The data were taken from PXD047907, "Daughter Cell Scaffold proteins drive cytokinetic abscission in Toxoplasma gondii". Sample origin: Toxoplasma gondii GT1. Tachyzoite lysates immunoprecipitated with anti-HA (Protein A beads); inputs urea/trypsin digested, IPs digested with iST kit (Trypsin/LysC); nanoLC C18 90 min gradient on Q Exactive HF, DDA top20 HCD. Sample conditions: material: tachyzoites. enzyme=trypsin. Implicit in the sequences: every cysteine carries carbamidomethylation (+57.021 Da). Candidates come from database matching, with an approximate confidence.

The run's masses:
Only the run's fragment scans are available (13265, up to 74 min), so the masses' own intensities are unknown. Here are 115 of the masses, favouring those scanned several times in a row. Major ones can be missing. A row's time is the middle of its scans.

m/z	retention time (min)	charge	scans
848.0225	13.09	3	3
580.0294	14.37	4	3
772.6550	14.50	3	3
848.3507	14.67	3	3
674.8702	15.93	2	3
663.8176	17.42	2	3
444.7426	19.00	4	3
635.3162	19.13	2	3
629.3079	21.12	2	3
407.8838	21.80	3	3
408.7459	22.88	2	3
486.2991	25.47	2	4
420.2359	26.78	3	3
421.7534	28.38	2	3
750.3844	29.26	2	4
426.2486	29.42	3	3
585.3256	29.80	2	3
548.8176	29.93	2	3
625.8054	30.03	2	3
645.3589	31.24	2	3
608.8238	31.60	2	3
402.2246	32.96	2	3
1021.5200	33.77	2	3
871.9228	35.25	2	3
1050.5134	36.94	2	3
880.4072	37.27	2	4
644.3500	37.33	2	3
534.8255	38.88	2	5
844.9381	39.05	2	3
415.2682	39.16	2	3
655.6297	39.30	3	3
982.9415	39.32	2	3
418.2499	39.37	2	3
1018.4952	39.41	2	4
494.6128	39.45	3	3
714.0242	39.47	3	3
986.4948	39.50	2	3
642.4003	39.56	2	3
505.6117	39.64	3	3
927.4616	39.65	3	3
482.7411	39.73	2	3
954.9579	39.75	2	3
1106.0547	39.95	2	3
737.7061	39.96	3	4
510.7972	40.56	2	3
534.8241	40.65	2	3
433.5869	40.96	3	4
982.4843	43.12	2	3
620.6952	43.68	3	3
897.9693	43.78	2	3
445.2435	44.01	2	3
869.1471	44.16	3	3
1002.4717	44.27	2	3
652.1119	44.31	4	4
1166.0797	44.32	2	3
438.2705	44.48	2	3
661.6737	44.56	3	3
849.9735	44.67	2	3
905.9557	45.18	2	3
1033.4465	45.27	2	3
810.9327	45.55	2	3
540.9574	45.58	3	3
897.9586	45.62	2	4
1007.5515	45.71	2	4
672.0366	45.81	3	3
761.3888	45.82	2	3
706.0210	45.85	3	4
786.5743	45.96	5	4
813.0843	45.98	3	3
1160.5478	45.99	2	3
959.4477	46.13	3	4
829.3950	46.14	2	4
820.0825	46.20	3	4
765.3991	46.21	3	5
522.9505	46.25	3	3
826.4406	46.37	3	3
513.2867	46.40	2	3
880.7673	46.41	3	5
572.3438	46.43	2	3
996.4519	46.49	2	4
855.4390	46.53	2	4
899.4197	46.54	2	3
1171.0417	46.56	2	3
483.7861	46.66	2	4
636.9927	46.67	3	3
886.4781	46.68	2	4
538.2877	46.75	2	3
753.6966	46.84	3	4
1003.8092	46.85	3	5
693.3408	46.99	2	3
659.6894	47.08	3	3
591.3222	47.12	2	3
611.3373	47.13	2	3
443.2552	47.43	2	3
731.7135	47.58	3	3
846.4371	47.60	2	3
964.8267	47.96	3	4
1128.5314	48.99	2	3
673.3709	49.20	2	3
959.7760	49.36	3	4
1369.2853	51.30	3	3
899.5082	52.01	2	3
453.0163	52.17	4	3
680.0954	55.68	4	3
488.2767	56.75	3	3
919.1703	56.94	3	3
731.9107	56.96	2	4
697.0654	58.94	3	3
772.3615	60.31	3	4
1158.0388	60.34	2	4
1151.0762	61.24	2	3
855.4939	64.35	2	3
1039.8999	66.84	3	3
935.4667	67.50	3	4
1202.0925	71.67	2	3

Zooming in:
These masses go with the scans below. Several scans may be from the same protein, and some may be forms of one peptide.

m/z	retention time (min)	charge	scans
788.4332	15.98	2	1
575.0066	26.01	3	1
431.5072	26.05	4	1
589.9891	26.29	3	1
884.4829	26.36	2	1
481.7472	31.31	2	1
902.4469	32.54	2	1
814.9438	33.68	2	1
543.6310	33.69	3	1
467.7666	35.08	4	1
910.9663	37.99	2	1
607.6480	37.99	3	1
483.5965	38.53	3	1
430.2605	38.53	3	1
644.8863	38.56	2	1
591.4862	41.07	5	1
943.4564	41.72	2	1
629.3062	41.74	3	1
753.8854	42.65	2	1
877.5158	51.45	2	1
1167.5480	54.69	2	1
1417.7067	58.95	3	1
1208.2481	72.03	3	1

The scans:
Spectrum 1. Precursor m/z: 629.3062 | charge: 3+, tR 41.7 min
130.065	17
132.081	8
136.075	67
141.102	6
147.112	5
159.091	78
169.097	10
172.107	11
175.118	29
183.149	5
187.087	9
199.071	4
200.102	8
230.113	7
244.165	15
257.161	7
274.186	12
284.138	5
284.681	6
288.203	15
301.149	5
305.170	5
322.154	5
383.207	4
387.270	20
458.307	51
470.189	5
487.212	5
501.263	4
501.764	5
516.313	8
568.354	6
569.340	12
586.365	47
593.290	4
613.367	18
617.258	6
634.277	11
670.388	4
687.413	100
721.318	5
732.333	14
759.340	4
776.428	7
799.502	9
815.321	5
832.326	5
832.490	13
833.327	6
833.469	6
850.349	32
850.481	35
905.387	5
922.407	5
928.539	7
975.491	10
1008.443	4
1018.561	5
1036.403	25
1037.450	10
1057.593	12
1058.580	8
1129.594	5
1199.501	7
Marked peaks: 687.413 = y6; 159.091 = imm(W); 136.075 = imm(Y); 458.307 = y4; 586.365 = y5; 850.481 = y7; 850.349 = b7; 175.118 = y1; 387.270 = y3; 274.186 = y2; 569.340 = y5-NH3; 172.107 = internal-QA-CO; 634.277 = b5; 187.087 = b3++; 200.102 = internal-QA; 257.161 = y2-NH3; 230.113 = internal-TQ; 1199.501 = b9; 617.258 = b5-NH3; 833.327 = b7-NH3; 487.212 = b4; 470.189 = b4-NH3; 721.318 = b6; 301.149 = internal-TQA; 670.388 = y6-NH3
Best match: KDENFSEWYTQAIVR
Confidence: secure

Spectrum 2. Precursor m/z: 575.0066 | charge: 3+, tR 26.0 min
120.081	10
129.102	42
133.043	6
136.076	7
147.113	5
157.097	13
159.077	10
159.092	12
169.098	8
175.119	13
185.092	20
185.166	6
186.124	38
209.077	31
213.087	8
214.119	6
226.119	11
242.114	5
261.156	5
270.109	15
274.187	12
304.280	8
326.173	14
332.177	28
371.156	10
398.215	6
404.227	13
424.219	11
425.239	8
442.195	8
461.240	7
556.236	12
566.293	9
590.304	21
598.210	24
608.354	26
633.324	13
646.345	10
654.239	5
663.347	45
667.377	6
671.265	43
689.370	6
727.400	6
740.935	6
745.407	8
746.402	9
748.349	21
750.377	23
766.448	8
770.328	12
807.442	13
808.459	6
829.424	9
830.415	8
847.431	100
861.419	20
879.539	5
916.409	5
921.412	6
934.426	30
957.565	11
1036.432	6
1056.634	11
Marked peaks: 129.102 = y1-H2O; 608.354 = y5; 1056.634 = y9; 226.119 = b2-NH3; 957.565 = y8; 766.448 = b7; 745.407 = y6; 740.935 = y13++; 667.377 = b6; 398.215 = y3; 261.156 = y2; 147.113 = y1; 879.539 = b8
Best match: KNPDLVVLVHPLHNK
Confidence: probable

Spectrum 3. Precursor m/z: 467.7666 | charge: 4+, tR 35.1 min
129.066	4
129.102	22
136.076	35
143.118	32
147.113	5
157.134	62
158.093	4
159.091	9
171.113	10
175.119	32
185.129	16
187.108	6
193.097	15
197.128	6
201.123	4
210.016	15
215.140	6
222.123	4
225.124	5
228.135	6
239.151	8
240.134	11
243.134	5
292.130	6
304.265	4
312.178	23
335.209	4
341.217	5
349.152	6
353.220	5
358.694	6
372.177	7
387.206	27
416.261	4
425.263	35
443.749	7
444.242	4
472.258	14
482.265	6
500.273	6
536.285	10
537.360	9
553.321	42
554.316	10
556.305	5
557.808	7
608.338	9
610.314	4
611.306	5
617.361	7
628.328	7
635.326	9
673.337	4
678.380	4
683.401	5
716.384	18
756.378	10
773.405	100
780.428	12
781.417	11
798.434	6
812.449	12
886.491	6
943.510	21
Marked peaks: 773.405 = y6; 157.134 = a2; 553.321 = y4; 425.263 = y3; 136.076 = imm(Y); 175.119 = y1; 143.118 = internal-LG-CO; 387.206 = y6++; 312.178 = y2; 943.510 = y8; 716.384 = y5; 185.129 = b2; 472.258 = y8++; 812.449 = b7; 756.378 = y6-NH3; 171.113 = internal-LG; 443.749 = y7++; 372.177 = internal-LEE; 358.694 = y5++; 886.491 = y7; 228.135 = internal-GIG; 292.130 = internal-YQ; 500.273 = internal-KLEE; 349.152 = internal-GYQ; 215.140 = internal-LE-CO; 225.124 = internal-LE-H2O; 243.134 = internal-LE; 341.217 = internal-LGIG; 158.093 = y1-NH3
Best match: ALQKLEELGIGYQLHR
Confidence: secure

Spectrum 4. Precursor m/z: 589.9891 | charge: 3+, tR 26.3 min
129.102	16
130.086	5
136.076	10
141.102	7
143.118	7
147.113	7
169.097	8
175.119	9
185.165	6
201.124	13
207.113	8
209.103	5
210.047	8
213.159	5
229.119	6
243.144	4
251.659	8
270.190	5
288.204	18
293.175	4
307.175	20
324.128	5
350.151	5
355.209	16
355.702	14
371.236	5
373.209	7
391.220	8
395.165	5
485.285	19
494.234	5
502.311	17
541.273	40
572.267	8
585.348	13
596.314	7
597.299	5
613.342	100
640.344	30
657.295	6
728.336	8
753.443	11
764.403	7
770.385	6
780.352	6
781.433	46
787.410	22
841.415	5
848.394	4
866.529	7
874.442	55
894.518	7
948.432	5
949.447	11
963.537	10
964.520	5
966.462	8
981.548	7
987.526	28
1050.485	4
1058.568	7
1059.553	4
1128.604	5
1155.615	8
Marked peaks: 613.342 = b5; 874.442 = y8; 781.433 = b7; 541.273 = y5; 640.344 = y6; 987.526 = y9; 787.410 = y7; 307.175 = b5++; 485.285 = b4; 355.209 = y3; 129.102 = y1-H2O; 355.702 = b6++; 585.348 = a5; 201.124 = y2-NH3; 963.537 = b9-H2O; 391.220 = b7++; 1155.615 = y11; 169.097 = internal-PA; 764.403 = b7-NH3; 141.102 = internal-PA-CO; 894.518 = b8; 147.113 = y1; 1058.568 = y10; 981.548 = b9; 596.314 = b5-NH3; 770.385 = y7-NH3; 130.086 = y1-NH3; 371.236 = b3; 209.103 = internal-HA; 270.190 = b2; 395.165 = internal-GEHA; 964.520 = b9-NH3; 243.144 = b4++
Best match: RLTNQPALSFVGEHAK
Confidence: secure

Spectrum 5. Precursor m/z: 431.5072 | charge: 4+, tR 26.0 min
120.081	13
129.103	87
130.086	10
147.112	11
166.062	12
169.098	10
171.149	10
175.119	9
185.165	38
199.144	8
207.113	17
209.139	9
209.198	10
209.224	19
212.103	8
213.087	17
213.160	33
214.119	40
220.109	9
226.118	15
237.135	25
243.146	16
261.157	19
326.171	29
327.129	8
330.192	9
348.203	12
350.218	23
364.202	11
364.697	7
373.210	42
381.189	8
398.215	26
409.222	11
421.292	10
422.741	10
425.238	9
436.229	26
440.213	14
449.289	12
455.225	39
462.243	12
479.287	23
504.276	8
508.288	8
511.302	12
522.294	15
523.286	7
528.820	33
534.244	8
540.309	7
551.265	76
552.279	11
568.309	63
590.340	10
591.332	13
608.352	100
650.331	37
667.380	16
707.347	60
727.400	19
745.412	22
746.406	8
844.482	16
The same neutral mass as scan 2, in a different charge state and at about the same time. Recurring here: that scan's b6, y1, y2, y3, y5 and y6.
Marked peaks: 608.352 = y5; 129.103 = y1-H2O; 568.309 = b5; 373.210 = y6++; 455.225 = b4; 528.820 = y9++; 326.171 = internal-PDL; 398.215 = y3; 479.287 = y8++; 350.218 = internal-LVH; 745.412 = y6; 261.157 = y2; 844.482 = y7; 243.146 = b2; 667.380 = b6; 226.118 = b2-NH3; 440.213 = internal-NPDL; 591.332 = y5-NH3; 348.203 = internal-HPL; 449.289 = internal-VLVH; 511.302 = y4; 147.112 = y1; 422.741 = y7++; 130.086 = y1-NH3; 425.238 = internal-PDLV; 381.189 = y3-NH3; 327.129 = internal-NPD; 364.697 = y6-NH3++
Best match: KNPDLVVLVHPLHNK
Confidence: secure

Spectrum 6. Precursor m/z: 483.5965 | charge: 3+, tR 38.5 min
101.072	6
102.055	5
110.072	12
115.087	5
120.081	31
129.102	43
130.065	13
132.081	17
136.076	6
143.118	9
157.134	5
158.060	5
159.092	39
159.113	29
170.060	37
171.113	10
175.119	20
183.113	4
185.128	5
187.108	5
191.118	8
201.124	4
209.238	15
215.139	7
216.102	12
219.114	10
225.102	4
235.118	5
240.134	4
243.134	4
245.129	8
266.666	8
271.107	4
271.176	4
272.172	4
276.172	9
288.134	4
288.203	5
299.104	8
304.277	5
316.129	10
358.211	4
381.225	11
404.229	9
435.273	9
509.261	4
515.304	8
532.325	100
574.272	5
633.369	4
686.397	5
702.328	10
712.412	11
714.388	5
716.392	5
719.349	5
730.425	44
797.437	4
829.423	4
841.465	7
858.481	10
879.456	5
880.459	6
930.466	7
Marked peaks: 532.325 = y4; 730.425 = y6; 159.092 = imm(W); 120.081 = imm(F); 175.119 = y1; 712.412 = y6-H2O; 702.328 = b5-NH3; 858.481 = y7; 316.129 = b2; 435.273 = y3; 276.172 = internal-FK; 404.229 = internal-FKQ; 266.666 = y4++; 245.129 = internal-PF; 841.465 = y7-NH3; 101.072 = imm(Q); 574.272 = b4-NH3; 719.349 = b5; 288.203 = y2; 102.055 = imm(E); 271.176 = y2-NH3; 288.134 = a2; 358.211 = internal-PFL; 633.369 = y5
Best match: WEFKQPTPFLR
Confidence: secure

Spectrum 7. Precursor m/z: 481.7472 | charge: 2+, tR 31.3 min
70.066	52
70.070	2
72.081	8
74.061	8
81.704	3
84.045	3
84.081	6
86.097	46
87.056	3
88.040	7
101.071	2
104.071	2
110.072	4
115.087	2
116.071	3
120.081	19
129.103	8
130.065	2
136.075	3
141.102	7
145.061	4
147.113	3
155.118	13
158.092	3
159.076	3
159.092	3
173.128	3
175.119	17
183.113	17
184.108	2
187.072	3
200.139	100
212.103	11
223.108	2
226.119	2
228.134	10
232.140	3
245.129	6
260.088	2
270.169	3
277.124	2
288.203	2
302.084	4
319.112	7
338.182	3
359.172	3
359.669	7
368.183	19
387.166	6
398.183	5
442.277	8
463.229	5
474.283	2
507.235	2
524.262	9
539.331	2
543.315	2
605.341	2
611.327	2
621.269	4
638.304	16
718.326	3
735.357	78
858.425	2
Marked peaks: 200.139 = a2; 735.357 = y5; 70.066 = imm(P); 86.097 = imm(L/I); 368.183 = y5++; 175.119 = y1; 638.304 = y4; 212.103 = internal-PN; 228.134 = b2; 524.262 = y3; 359.669 = y5-NH3++; 398.183 = internal-PNW; 718.326 = y5-NH3; 159.092 = imm(W); 136.075 = imm(Y); 87.056 = a1; 158.092 = y1-NH3; 338.182 = y2; 507.235 = y3-NH3; 184.108 = internal-PN-CO
Best match: NIPNWYR
Confidence: probable

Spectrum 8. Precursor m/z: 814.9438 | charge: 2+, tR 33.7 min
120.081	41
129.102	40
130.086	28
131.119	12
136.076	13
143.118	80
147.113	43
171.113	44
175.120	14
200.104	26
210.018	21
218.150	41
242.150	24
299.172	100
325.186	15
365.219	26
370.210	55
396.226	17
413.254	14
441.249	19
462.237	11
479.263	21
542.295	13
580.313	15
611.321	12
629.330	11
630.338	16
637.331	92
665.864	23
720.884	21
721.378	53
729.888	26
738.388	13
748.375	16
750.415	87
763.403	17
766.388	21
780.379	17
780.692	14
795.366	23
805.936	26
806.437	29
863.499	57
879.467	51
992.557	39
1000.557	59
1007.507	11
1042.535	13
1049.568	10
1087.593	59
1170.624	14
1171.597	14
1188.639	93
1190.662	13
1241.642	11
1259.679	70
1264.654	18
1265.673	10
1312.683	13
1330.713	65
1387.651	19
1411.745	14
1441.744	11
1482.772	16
Marked peaks: 299.172 = b3; 1188.639 = y11; 637.331 = y6; 750.415 = y7; 143.118 = a2; 1259.679 = y12; 1330.713 = y13; 1087.593 = y10; 1000.557 = y9; 863.499 = y8; 370.210 = b4; 721.378 = y14-NH3++; 879.467 = b9; 171.113 = b2; 147.113 = y1; 120.081 = imm(F); 218.150 = y2; 129.102 = y1-H2O; 992.557 = b10; 806.437 = precursor-NH3++; 130.086 = y1-NH3; 729.888 = y14++; 365.219 = y3; 200.104 = internal-QA; 805.936 = precursor-H2O++; 242.150 = internal-IQ; 665.864 = y13++; 720.884 = y14-H2O++; 766.388 = b8; 479.263 = y4; 441.249 = b5; 1264.654 = b13; 630.338 = y12++; 1482.772 = b15; 748.375 = b8-H2O; 580.313 = y5; 413.254 = a5; 1411.745 = b14; 1171.597 = y11-NH3; 1170.624 = y11-H2O; 542.295 = b6; 738.388 = a8; 611.321 = b7-H2O; 1441.744 = y14-NH3; 462.237 = y4-NH3; 629.330 = b7; 1049.568 = b11
Best match: GIQAATSHLLGTNFAK
Confidence: secure

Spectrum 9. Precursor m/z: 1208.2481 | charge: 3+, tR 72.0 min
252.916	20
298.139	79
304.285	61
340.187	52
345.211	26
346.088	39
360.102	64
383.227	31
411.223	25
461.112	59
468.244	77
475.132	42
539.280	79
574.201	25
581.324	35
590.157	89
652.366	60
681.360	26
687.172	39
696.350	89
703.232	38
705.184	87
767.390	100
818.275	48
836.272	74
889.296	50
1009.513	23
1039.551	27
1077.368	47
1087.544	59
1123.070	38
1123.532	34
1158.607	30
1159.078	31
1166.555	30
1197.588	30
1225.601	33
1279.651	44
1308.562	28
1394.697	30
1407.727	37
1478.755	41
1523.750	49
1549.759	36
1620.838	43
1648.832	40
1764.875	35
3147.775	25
Marked peaks: 767.390 = b7; 696.350 = internal-PEIQID; 298.139 = b3; 539.280 = b5; 468.244 = internal-PEIQ; 836.272 = y7; 360.102 = internal-DDE; 652.366 = b6; 461.112 = internal-DDDD; 1087.544 = b19++; 340.187 = internal-PEI; 818.275 = y7-H2O; 475.132 = internal-DDDE; 346.088 = internal-DDD; 703.232 = y6-H2O; 1123.070 = b20++; 581.324 = internal-PEIQI; 383.227 = a4; 1158.607 = b21++; 411.223 = b4
Best match: APEIQIDPNLVQEAERELQAAVSTAIDDDDEDL
Confidence: probable

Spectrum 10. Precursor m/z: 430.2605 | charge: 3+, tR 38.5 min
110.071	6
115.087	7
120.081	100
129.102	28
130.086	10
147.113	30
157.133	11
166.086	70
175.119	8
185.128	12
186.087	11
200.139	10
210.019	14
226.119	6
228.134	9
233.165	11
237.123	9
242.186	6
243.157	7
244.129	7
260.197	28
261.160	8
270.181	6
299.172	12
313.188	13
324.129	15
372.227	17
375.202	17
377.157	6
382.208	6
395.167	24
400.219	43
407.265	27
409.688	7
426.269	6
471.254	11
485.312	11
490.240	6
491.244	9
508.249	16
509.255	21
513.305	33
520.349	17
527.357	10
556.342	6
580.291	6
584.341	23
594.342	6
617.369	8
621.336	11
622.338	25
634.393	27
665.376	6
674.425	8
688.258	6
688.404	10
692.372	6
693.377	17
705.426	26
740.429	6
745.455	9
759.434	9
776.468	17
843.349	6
Marked peaks: 120.081 = imm(F); 400.219 = b4; 513.305 = b5; 147.113 = y1; 260.197 = y2; 129.102 = y1-H2O; 634.393 = y5; 407.265 = y3; 705.426 = y6; 584.341 = b6; 375.202 = internal-NLF; 520.349 = y4; 776.468 = y7; 185.128 = internal-IA; 299.172 = internal-ANL; 186.087 = internal-AN; 485.312 = a5; 157.133 = internal-IA-CO; 233.165 = internal-LF-CO; 688.404 = y6-NH3; 200.139 = internal-NL-CO; 130.086 = y1-NH3; 228.134 = internal-NL; 759.434 = y7-NH3; 617.369 = y5-NH3; 261.160 = internal-LF; 244.129 = b2; 242.186 = y2-H2O; 382.208 = b4-H2O; 556.342 = a6; 270.181 = internal-GVI; 226.119 = b2-H2O
Best match: DKGVIAANLFLK
Confidence: secure

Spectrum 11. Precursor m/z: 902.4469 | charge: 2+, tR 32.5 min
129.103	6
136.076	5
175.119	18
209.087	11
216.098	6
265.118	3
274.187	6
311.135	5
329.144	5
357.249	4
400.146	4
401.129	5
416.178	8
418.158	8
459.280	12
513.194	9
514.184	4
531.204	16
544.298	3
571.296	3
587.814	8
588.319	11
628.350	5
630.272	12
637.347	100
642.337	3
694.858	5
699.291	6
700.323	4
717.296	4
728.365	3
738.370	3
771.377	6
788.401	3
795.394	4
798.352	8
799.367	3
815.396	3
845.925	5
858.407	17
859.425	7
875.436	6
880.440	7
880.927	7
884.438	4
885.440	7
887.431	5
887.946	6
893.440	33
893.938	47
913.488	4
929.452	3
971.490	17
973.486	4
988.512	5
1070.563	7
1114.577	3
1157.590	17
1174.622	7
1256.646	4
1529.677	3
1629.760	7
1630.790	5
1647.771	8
Marked peaks: 637.347 = y11++; 893.938 = precursor-NH3++; 893.440 = precursor-H2O++; 175.119 = y1; 971.490 = y8-NH3; 858.407 = y7-NH3; 1157.590 = y10-NH3; 531.204 = b5; 630.272 = b6; 459.280 = y3; 588.319 = y4; 513.194 = b5-H2O; 587.814 = y10++; 798.352 = b8-H2O; 416.178 = b4; 418.158 = internal-TNSD; 1629.760 = b15; 1174.622 = y10; 1070.563 = y9-NH3; 875.436 = y7; 699.291 = b7-H2O; 771.377 = y6-NH3; 216.098 = internal-TN; 988.512 = y8; 628.350 = y11-H2O++; 845.925 = y15++; 329.144 = b3; 311.135 = b3-H2O; 694.858 = y12++; 717.296 = b7; 514.184 = b5-NH3; 795.394 = y14++; 1256.646 = y11-NH3; 815.396 = b15++; 544.298 = y9++; 738.370 = y13++; 571.296 = y4-NH3; 929.452 = b9; 788.401 = y6
Best match: (+42.01)-ATNSDVSVLSAEEQRR
Confidence: secure

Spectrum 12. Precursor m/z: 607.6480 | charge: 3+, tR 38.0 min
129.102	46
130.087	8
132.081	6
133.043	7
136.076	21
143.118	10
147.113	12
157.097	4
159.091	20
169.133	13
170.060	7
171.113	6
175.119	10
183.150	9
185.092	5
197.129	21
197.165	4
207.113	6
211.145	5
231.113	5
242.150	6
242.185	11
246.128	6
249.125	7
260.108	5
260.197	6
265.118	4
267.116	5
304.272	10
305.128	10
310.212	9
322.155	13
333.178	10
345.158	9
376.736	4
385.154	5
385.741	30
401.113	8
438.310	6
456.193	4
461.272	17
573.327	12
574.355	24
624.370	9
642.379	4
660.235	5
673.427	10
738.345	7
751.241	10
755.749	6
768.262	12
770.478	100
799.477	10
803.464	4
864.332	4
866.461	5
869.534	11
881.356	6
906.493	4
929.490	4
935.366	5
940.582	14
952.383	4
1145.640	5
Marked peaks: 770.478 = y7; 129.102 = y1-H2O; 385.741 = y7++; 574.355 = y5; 197.129 = internal-VP; 136.076 = imm(Y); 159.091 = imm(W); 461.272 = y4; 940.582 = y9; 169.133 = internal-VP-CO; 322.155 = a2; 147.113 = y1; 768.262 = b5; 242.185 = internal-IK; 869.534 = y8; 333.178 = y3; 143.118 = internal-AV-CO; 673.427 = y6; 345.158 = internal-CLA; 624.370 = internal-PVIKGE; 310.212 = internal-PVI; 130.087 = y1-NH3; 133.043 = imm(C(cam)); 438.310 = internal-PVIK; 881.356 = b6; 171.113 = internal-AV; 952.383 = b7; 376.736 = y7-H2O++
Best match: WYEECLAVPVIKGEK
Confidence: secure

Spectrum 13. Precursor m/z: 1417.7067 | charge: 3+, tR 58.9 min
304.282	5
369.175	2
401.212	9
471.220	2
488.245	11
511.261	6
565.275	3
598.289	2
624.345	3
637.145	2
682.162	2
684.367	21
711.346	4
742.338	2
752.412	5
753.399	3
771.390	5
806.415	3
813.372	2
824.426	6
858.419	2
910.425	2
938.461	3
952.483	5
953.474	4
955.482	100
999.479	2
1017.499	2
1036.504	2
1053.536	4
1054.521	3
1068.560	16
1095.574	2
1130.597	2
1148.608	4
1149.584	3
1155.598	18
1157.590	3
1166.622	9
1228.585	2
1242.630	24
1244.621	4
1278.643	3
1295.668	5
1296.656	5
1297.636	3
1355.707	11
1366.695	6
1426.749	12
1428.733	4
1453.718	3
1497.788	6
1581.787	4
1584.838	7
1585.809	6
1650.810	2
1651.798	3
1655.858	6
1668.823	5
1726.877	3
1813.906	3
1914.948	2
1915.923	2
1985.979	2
Marked peaks: no assignments
Best match: no peptide assigned

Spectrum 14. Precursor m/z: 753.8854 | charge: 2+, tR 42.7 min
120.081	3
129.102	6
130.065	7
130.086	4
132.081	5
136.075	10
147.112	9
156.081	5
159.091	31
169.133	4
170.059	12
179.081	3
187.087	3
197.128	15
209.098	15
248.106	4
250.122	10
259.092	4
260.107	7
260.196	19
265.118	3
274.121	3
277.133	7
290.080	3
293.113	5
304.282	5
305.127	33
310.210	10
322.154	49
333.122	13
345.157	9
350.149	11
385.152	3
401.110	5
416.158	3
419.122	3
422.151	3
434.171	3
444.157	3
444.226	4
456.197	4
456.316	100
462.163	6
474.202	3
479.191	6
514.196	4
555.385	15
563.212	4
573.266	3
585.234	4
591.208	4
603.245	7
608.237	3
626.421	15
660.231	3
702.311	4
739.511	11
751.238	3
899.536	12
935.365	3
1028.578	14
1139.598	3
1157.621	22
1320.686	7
Compared with scan 12, this peptide measures about 314.17 Da lighter. Recurring here: scan 12's y1. Shifted by that mass: scan 12's y5 to 260.196 (y2 here), y7 to 456.316 (y4 here), y9 to 626.421 (y6 here).
Marked peaks: 456.316 = y4; 322.154 = a2; 159.091 = imm(W); 1157.621 = y10; 260.196 = y2; 555.385 = y5; 197.128 = internal-VP; 626.421 = y6; 1028.578 = y9; 899.536 = y8; 350.149 = b2; 739.511 = y7; 136.075 = imm(Y); 310.210 = internal-PVI; 345.157 = internal-CLA; 147.112 = y1; 1320.686 = y11; 129.102 = y1-H2O; 479.191 = b3; 401.110 = internal-EEC-H2O; 293.113 = internal-YE; 169.133 = internal-VP-CO; 130.086 = y1-NH3; 444.226 = internal-CLAV; 259.092 = internal-EE; 419.122 = internal-EEC; 474.202 = internal-ECLA; 608.237 = b4; 274.121 = internal-CL; 265.118 = internal-YE-CO; 422.151 = internal-YEE; 290.080 = internal-EC
Best match: WYEECLAVPVIK
Confidence: secure

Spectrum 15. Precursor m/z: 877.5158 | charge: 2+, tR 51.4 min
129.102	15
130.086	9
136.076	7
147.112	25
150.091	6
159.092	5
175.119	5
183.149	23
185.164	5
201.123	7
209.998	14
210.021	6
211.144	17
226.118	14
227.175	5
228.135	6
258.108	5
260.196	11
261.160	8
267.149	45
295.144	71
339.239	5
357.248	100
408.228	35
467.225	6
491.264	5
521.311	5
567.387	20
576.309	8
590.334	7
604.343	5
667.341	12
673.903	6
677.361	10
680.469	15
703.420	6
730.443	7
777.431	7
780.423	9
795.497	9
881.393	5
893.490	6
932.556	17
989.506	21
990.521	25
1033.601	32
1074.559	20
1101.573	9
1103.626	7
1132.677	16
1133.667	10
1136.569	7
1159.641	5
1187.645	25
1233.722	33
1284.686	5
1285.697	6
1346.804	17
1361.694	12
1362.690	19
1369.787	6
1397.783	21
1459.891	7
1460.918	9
Marked peaks: 357.248 = y3; 295.144 = b2; 267.149 = a2; 408.228 = b3; 1233.722 = y11; 1033.601 = y9; 1187.645 = b10; 147.112 = y1; 183.149 = internal-LP-CO; 1397.783 = b12; 1074.559 = b9; 567.387 = y5; 211.144 = internal-LP; 1346.804 = y12; 932.556 = y8; 1132.677 = y10; 129.102 = y1-H2O; 680.469 = y6; 260.196 = y2; 130.086 = y1-NH3; 795.497 = y7; 261.160 = internal-FL; 1459.891 = y13; 730.443 = y13++; 201.123 = internal-TV; 1369.787 = a12; 467.225 = internal-THDL; 1285.697 = b11 M+1; 673.903 = y12++; 703.420 = b6-H2O; 227.175 = internal-LL; 339.239 = y3-H2O; 1284.686 = b11; 604.343 = b5-H2O; 1159.641 = a10; 521.311 = b4
Best match: FFLLTVTHDLPIPLK
Confidence: secure

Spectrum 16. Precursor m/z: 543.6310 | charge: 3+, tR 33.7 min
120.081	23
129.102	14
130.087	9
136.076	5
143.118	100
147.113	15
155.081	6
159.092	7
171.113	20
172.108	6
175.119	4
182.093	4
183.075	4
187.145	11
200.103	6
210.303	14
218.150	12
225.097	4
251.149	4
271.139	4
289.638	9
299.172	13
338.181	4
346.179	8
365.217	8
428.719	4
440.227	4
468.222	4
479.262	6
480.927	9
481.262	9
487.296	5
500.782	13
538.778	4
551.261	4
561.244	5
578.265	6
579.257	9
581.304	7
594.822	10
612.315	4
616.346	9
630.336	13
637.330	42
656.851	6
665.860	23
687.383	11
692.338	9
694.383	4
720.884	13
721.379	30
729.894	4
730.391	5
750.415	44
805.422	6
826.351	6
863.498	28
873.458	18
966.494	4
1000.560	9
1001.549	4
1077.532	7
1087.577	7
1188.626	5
The same neutral mass as scan 8, at another charge and at about the same time. Shared peaks include that scan's y7, y8, y9, y10, y11, y12++, y13++ and y14++.
Marked peaks: 143.118 = a2; 750.415 = y7; 637.330 = y6; 721.379 = y14-NH3++; 863.498 = y8; 665.860 = y13++; 120.081 = imm(F); 171.113 = b2; 147.113 = y1; 129.102 = y1-H2O; 720.884 = y14-H2O++; 299.172 = b3; 500.782 = y9++; 630.336 = y12++; 218.150 = y2; 594.822 = y11++; 1000.560 = y9; 130.087 = y1-NH3; 365.217 = y3; 1087.577 = y10; 656.851 = y13-H2O++; 200.103 = internal-QA; 479.262 = y4; 172.108 = internal-QA-CO; 1188.626 = y11; 730.391 = y14++ M+1; 338.181 = internal-SHL; 225.097 = internal-SH; 251.149 = internal-HL; 729.894 = y14++; 271.139 = internal-QAA
Best match: GIQAATSHLLGTNFAK
Confidence: secure

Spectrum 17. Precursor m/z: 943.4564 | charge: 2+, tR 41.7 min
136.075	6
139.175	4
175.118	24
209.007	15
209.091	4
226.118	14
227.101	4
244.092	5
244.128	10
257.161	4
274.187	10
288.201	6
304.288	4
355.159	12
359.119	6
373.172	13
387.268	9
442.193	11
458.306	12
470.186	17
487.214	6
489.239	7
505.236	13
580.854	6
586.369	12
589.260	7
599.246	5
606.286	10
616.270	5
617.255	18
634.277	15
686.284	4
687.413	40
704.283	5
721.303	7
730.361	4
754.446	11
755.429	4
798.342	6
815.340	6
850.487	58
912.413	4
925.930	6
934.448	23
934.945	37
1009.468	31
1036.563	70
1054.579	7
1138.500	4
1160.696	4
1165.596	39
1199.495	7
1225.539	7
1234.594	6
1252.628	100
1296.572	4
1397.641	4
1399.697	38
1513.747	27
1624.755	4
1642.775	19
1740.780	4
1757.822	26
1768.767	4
The same neutral mass as scan 1, at another charge and at about the same time. Shared peaks include scan 1's b9, y1, y2, y3, y4, y5, y6 and y7.
Marked peaks: 1252.628 = y10; 1036.563 = y8; 850.487 = y7; 687.413 = y6; 1165.596 = y9; 1399.697 = y11; 934.945 = precursor-NH3++; 1513.747 = y12; 1757.822 = y14; 175.118 = y1; 934.448 = precursor-H2O++; 1642.775 = y13; 617.255 = b5-NH3; 470.186 = b4-NH3; 634.277 = b5; 226.118 = b2-H2O; 373.172 = b3; 458.306 = y4; 355.159 = b3-H2O; 586.369 = y5; 244.128 = b2; 606.286 = a5; 274.187 = y2; 387.268 = y3; 721.303 = b6; 1199.495 = b9; 136.075 = imm(Y); 359.119 = internal-DEN; 798.342 = b13-NH3++; 487.214 = b4; 244.092 = internal-EN; 616.270 = b5-H2O; 704.283 = b6-NH3; 1740.780 = y14-NH3; 257.161 = y2-NH3; 227.101 = b2-NH3; 1624.755 = y13-H2O
Best match: KDENFSEWYTQAIVR
Confidence: secure

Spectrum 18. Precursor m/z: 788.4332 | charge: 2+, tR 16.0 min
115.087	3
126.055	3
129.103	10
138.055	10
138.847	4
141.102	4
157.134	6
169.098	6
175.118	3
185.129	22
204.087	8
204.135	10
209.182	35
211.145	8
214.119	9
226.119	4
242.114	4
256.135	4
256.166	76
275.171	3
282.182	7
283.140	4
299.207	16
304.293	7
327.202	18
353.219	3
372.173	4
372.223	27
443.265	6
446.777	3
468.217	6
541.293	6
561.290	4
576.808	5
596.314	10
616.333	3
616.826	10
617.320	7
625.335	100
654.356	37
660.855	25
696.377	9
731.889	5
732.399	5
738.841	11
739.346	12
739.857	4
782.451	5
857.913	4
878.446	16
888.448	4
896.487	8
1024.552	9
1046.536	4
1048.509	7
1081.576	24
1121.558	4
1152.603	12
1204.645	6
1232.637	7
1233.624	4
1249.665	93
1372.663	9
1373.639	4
Marked peaks: 625.335 = y14++; 1249.665 = y14; 256.166 = b3; 654.356 = y7; 372.223 = y4; 660.855 = y15++; 1081.576 = y12; 185.129 = b2; 327.202 = b4; 299.207 = a4; 1152.603 = y13; 129.103 = y1-H2O; 204.135 = y2; 616.826 = y14-NH3++; 696.377 = y16++; 1024.552 = y11; 214.119 = internal-AAA; 896.487 = y9; 1232.637 = y14-NH3; 169.098 = internal-AP; 157.134 = a2; 541.293 = y12++; 468.217 = internal-PAGGAN; 443.265 = y5; 1204.645 = b14; 576.808 = y13++; 731.889 = y17++; 782.451 = y8; 226.119 = internal-PAG; 141.102 = internal-AP-CO; 283.140 = internal-PNA; 275.171 = y3
Best match: LAAAPAGGANKPNAPAGK
Confidence: secure

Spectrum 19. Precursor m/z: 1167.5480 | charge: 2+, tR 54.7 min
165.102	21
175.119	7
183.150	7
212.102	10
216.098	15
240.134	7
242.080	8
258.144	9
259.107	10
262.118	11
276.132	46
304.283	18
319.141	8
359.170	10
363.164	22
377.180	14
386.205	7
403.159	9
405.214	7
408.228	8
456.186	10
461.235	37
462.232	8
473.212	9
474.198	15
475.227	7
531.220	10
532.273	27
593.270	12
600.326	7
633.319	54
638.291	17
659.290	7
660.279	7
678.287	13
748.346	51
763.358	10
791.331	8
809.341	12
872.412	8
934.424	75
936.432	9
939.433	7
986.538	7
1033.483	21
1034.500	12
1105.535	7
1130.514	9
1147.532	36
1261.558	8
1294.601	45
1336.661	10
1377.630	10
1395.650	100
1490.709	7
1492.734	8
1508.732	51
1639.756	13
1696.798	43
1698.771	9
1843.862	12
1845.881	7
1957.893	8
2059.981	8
Marked peaks: 1395.650 = y12; 934.424 = y8; 633.319 = y6; 748.346 = y7; 1508.732 = y13; 276.132 = b2; 1294.601 = y11; 1696.798 = y15; 461.235 = y4; 1147.532 = y10; 532.273 = y5; 363.164 = internal-TNF; 1033.483 = y9; 638.291 = b5; 216.098 = internal-TN; 474.198 = b4-NH3; 377.180 = b3; 678.287 = b6-NH3; 1639.756 = y14; 1843.862 = y16; 262.118 = internal-NF; 259.107 = b2-NH3; 359.170 = b3-H2O; 1377.630 = y12-H2O; 258.144 = y2-H2O; 473.212 = b4-H2O; 403.159 = internal-WDT; 1130.514 = y10-NH3; 462.232 = internal-TFNV; 1957.893 = y17; 319.141 = internal-NFG; 939.433 = b8; 386.205 = y3-H2O; 1490.709 = y13-H2O
Best match: FQTNFGMITFNVWDTAGQEK
Confidence: secure

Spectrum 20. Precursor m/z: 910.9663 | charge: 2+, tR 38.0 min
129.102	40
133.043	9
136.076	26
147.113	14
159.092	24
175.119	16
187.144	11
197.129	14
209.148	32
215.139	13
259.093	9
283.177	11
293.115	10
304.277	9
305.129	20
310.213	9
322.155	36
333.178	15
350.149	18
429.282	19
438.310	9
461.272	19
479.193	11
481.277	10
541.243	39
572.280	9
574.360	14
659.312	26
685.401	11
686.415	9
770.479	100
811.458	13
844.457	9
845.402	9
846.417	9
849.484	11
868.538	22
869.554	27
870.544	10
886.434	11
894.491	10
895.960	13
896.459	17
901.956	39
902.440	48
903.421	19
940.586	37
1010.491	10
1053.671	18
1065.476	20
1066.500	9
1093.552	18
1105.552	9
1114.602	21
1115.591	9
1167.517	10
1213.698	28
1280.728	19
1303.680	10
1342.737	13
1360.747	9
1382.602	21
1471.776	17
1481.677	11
Same neutral mass as scan 12, at another charge and at about the same time. The peaks in common include scan 12's y1, y3, y4, y5, y7, y8 and y9.
Marked peaks: 770.479 = y7; 902.440 = precursor-NH3++; 129.102 = y1-H2O; 901.956 = precursor-H2O++; 940.586 = y9; 322.155 = a2; 1213.698 = y11; 869.554 = y8; 136.076 = imm(Y); 159.092 = imm(W); 461.272 = y4; 1053.671 = y10; 350.149 = b2; 1471.776 = y13; 333.178 = y3; 574.360 = y5; 147.113 = y1; 197.129 = internal-VP; 1342.737 = y12; 479.193 = b3; 293.115 = internal-YE; 133.043 = imm(C(cam)); 310.213 = internal-PVI; 438.310 = internal-PVIK; 259.093 = internal-EE
Best match: WYEECLAVPVIKGEK
Confidence: secure

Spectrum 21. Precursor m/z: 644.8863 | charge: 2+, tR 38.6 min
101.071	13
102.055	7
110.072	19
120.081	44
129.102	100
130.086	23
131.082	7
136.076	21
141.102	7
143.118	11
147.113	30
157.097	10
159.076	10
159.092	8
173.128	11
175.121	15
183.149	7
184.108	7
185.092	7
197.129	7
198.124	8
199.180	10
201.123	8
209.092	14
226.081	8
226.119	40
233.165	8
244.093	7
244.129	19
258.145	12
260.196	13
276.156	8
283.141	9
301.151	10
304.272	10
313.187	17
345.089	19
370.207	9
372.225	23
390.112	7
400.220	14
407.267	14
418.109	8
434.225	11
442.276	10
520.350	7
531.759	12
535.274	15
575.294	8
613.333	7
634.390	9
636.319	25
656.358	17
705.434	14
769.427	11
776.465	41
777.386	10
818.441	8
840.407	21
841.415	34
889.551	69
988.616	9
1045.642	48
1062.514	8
The same neutral mass as scan 10, at another charge and at about the same time. The peaks in common include that scan's b4, y1, y2, y3, y4, y5, y6 and y7.
Marked peaks: 129.102 = y1-H2O; 889.551 = y8; 1045.642 = y10; 120.081 = imm(F); 776.465 = y7; 226.119 = b2-H2O; 147.113 = y1; 130.086 = y1-NH3; 372.225 = a4; 244.129 = b2; 407.267 = y3; 705.434 = y6; 400.220 = b4; 260.196 = y2; 769.427 = b8; 301.151 = b3; 157.097 = internal-GV; 370.207 = internal-IAAN; 283.141 = b3-H2O; 634.390 = y5; 988.616 = y9; 520.350 = y4
Best match: DKGVIAANLFLK
Confidence: secure

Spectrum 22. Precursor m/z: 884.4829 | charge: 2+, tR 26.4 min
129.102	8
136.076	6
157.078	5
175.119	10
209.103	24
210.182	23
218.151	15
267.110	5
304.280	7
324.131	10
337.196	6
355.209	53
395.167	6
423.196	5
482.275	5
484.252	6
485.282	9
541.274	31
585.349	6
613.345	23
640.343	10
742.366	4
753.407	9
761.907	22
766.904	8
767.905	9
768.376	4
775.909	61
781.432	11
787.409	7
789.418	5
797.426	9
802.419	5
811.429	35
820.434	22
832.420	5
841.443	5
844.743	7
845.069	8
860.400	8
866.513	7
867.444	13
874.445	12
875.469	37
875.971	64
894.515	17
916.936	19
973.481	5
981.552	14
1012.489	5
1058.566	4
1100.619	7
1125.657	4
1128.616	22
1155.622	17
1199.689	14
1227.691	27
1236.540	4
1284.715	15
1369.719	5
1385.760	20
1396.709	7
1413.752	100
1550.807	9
Same neutral mass as scan 4, at another charge and at about the same time. The peaks in common include that scan's b9, y3, y5, y6, y7, y8, y10 and y11.
Marked peaks: 1413.752 = b13; 875.971 = precursor-NH3++; 775.909 = b14++; 355.209 = y3; 875.469 = precursor-H2O++; 811.429 = b15++; 541.274 = y5; 1227.691 = b11; 209.103 = internal-HA; 613.345 = b5; 1128.616 = b10; 1385.760 = a13; 894.515 = b8; 1155.622 = y11; 218.151 = y2; 1284.715 = b12; 1199.689 = a11; 981.552 = b9; 874.445 = y8; 781.432 = b7; 640.343 = y6; 324.131 = internal-GEH; 485.282 = b4; 1550.807 = b14; 797.426 = y15-H2O++; 129.102 = y1-H2O; 766.904 = b14-H2O++; 1396.709 = b13-NH3; 1100.619 = a10; 787.409 = y7; 585.349 = a5; 484.252 = y4; 395.167 = internal-GEHA; 802.419 = b15-H2O++; 267.110 = internal-EH; 482.275 = b9-H2O++; 1058.566 = y10
Best match: RLTNQPALSFVGEHAK
Confidence: secure

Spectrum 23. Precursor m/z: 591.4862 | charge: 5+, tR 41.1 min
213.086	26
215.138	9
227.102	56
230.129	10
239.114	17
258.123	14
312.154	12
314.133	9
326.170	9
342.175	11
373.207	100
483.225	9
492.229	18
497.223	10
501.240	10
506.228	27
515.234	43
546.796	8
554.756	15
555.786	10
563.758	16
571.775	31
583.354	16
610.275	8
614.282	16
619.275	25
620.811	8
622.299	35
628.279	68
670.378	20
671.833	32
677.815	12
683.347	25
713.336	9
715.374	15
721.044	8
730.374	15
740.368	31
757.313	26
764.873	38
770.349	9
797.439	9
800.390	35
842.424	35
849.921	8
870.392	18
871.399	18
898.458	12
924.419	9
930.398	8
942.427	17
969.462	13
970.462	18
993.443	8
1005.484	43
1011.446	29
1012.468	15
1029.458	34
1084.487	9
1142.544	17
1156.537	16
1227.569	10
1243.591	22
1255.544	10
Marked peaks: 373.207 = y3; 628.279 = b11++; 227.102 = internal-PE; 515.234 = b9++; 1005.484 = y9; 764.873 = y13++; 622.299 = y11++; 800.390 = y14++; 842.424 = y8; 1029.458 = b9; 671.833 = y12++; 571.775 = y10++; 1011.446 = b9-H2O; 506.228 = b9-H2O++; 619.275 = b11-H2O++; 1243.591 = y11; 670.378 = y6; 239.114 = internal-TH; 1142.544 = y10; 942.427 = b8; 563.758 = b10++; 554.756 = b10-H2O++; 258.123 = internal-AW; 677.815 = b12++; 1255.544 = b11; 230.129 = internal-AW-CO; 501.240 = internal-VTHY; 713.336 = b13++; 314.133 = internal-SPE; 924.419 = b8-H2O; 326.170 = internal-PEV; 849.921 = y15++
Best match: EKDHVEGFSPEVAWVTHYGDSPLPEK
Confidence: secure

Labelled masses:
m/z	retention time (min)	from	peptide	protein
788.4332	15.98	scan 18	LAAAPAGGANKPNAPAGK	proline--tRNA ligase (S7V2A6)
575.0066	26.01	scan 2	KNPDLVVLVHPLHNK	proline--tRNA ligase (S7V2A6)
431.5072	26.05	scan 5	KNPDLVVLVHPLHNK	proline--tRNA ligase (S7V2A6)
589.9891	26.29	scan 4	RLTNQPALSFVGEHAK	GTP-binding nuclear protein (S7V0L0)
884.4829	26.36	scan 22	RLTNQPALSFVGEHAK	GTP-binding nuclear protein (S7V0L0)
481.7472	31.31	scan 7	NIPNWYR	GTP-binding nuclear protein (S7V0L0)
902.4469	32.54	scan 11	(+42.01)-ATNSDVSVLSAEEQRR	proline--tRNA ligase (S7V2A6)
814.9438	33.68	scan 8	GIQAATSHLLGTNFAK	proline--tRNA ligase (S7V2A6)
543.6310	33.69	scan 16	GIQAATSHLLGTNFAK	proline--tRNA ligase (S7V2A6)
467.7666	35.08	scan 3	ALQKLEELGIGYQLHR	proline--tRNA ligase (S7V2A6)
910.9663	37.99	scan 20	WYEECLAVPVIKGEK	proline--tRNA ligase (S7V2A6)
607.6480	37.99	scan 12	WYEECLAVPVIKGEK	proline--tRNA ligase (S7V2A6)
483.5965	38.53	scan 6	WEFKQPTPFLR	proline--tRNA ligase (S7V2A6)
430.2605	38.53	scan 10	DKGVIAANLFLK	proline--tRNA ligase (S7V2A6)
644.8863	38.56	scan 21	DKGVIAANLFLK	proline--tRNA ligase (S7V2A6)
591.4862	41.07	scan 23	EKDHVEGFSPEVAWVTHYGDSPLPEK	proline--tRNA ligase (S7V2A6)
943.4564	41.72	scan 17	KDENFSEWYTQAIVR	proline--tRNA ligase (S7V2A6)
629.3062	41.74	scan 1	KDENFSEWYTQAIVR	proline--tRNA ligase (S7V2A6)
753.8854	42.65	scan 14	WYEECLAVPVIK	proline--tRNA ligase (S7V2A6)
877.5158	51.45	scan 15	FFLLTVTHDLPIPLK	proline--tRNA ligase (S7V2A6)
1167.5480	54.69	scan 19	FQTNFGMITFNVWDTAGQEK	GTP-binding nuclear protein (S7V0L0)
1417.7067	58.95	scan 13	unassigned	-
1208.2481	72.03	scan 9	APEIQIDPNLVQEAERELQAAVSTAIDDDDEDL	GTP-binding nuclear protein (S7V0L0)

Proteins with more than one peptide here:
- Scans 1, 2, 3, 5, 6, 8, 10, 11, 12, 14, 15, 16, 17, 18, 20, 21 and 23: 12 peptides of proline--tRNA ligase (TGGT1_219850, S7V2A6). These scans cover residues 121-136, 140-155, 172-183, 188-202, 255-269, 301-318, 338-352, 408-433, 471-481, 514-528 and 553-568 of its 830 residues.
- Scans 4, 7, 9, 19 and 22: 4 peptides of GTP-binding nuclear protein (TGGT1_248340, S7V0L0). These scans cover residues 66-85, 114-120 and 181-229 of its 229 residues.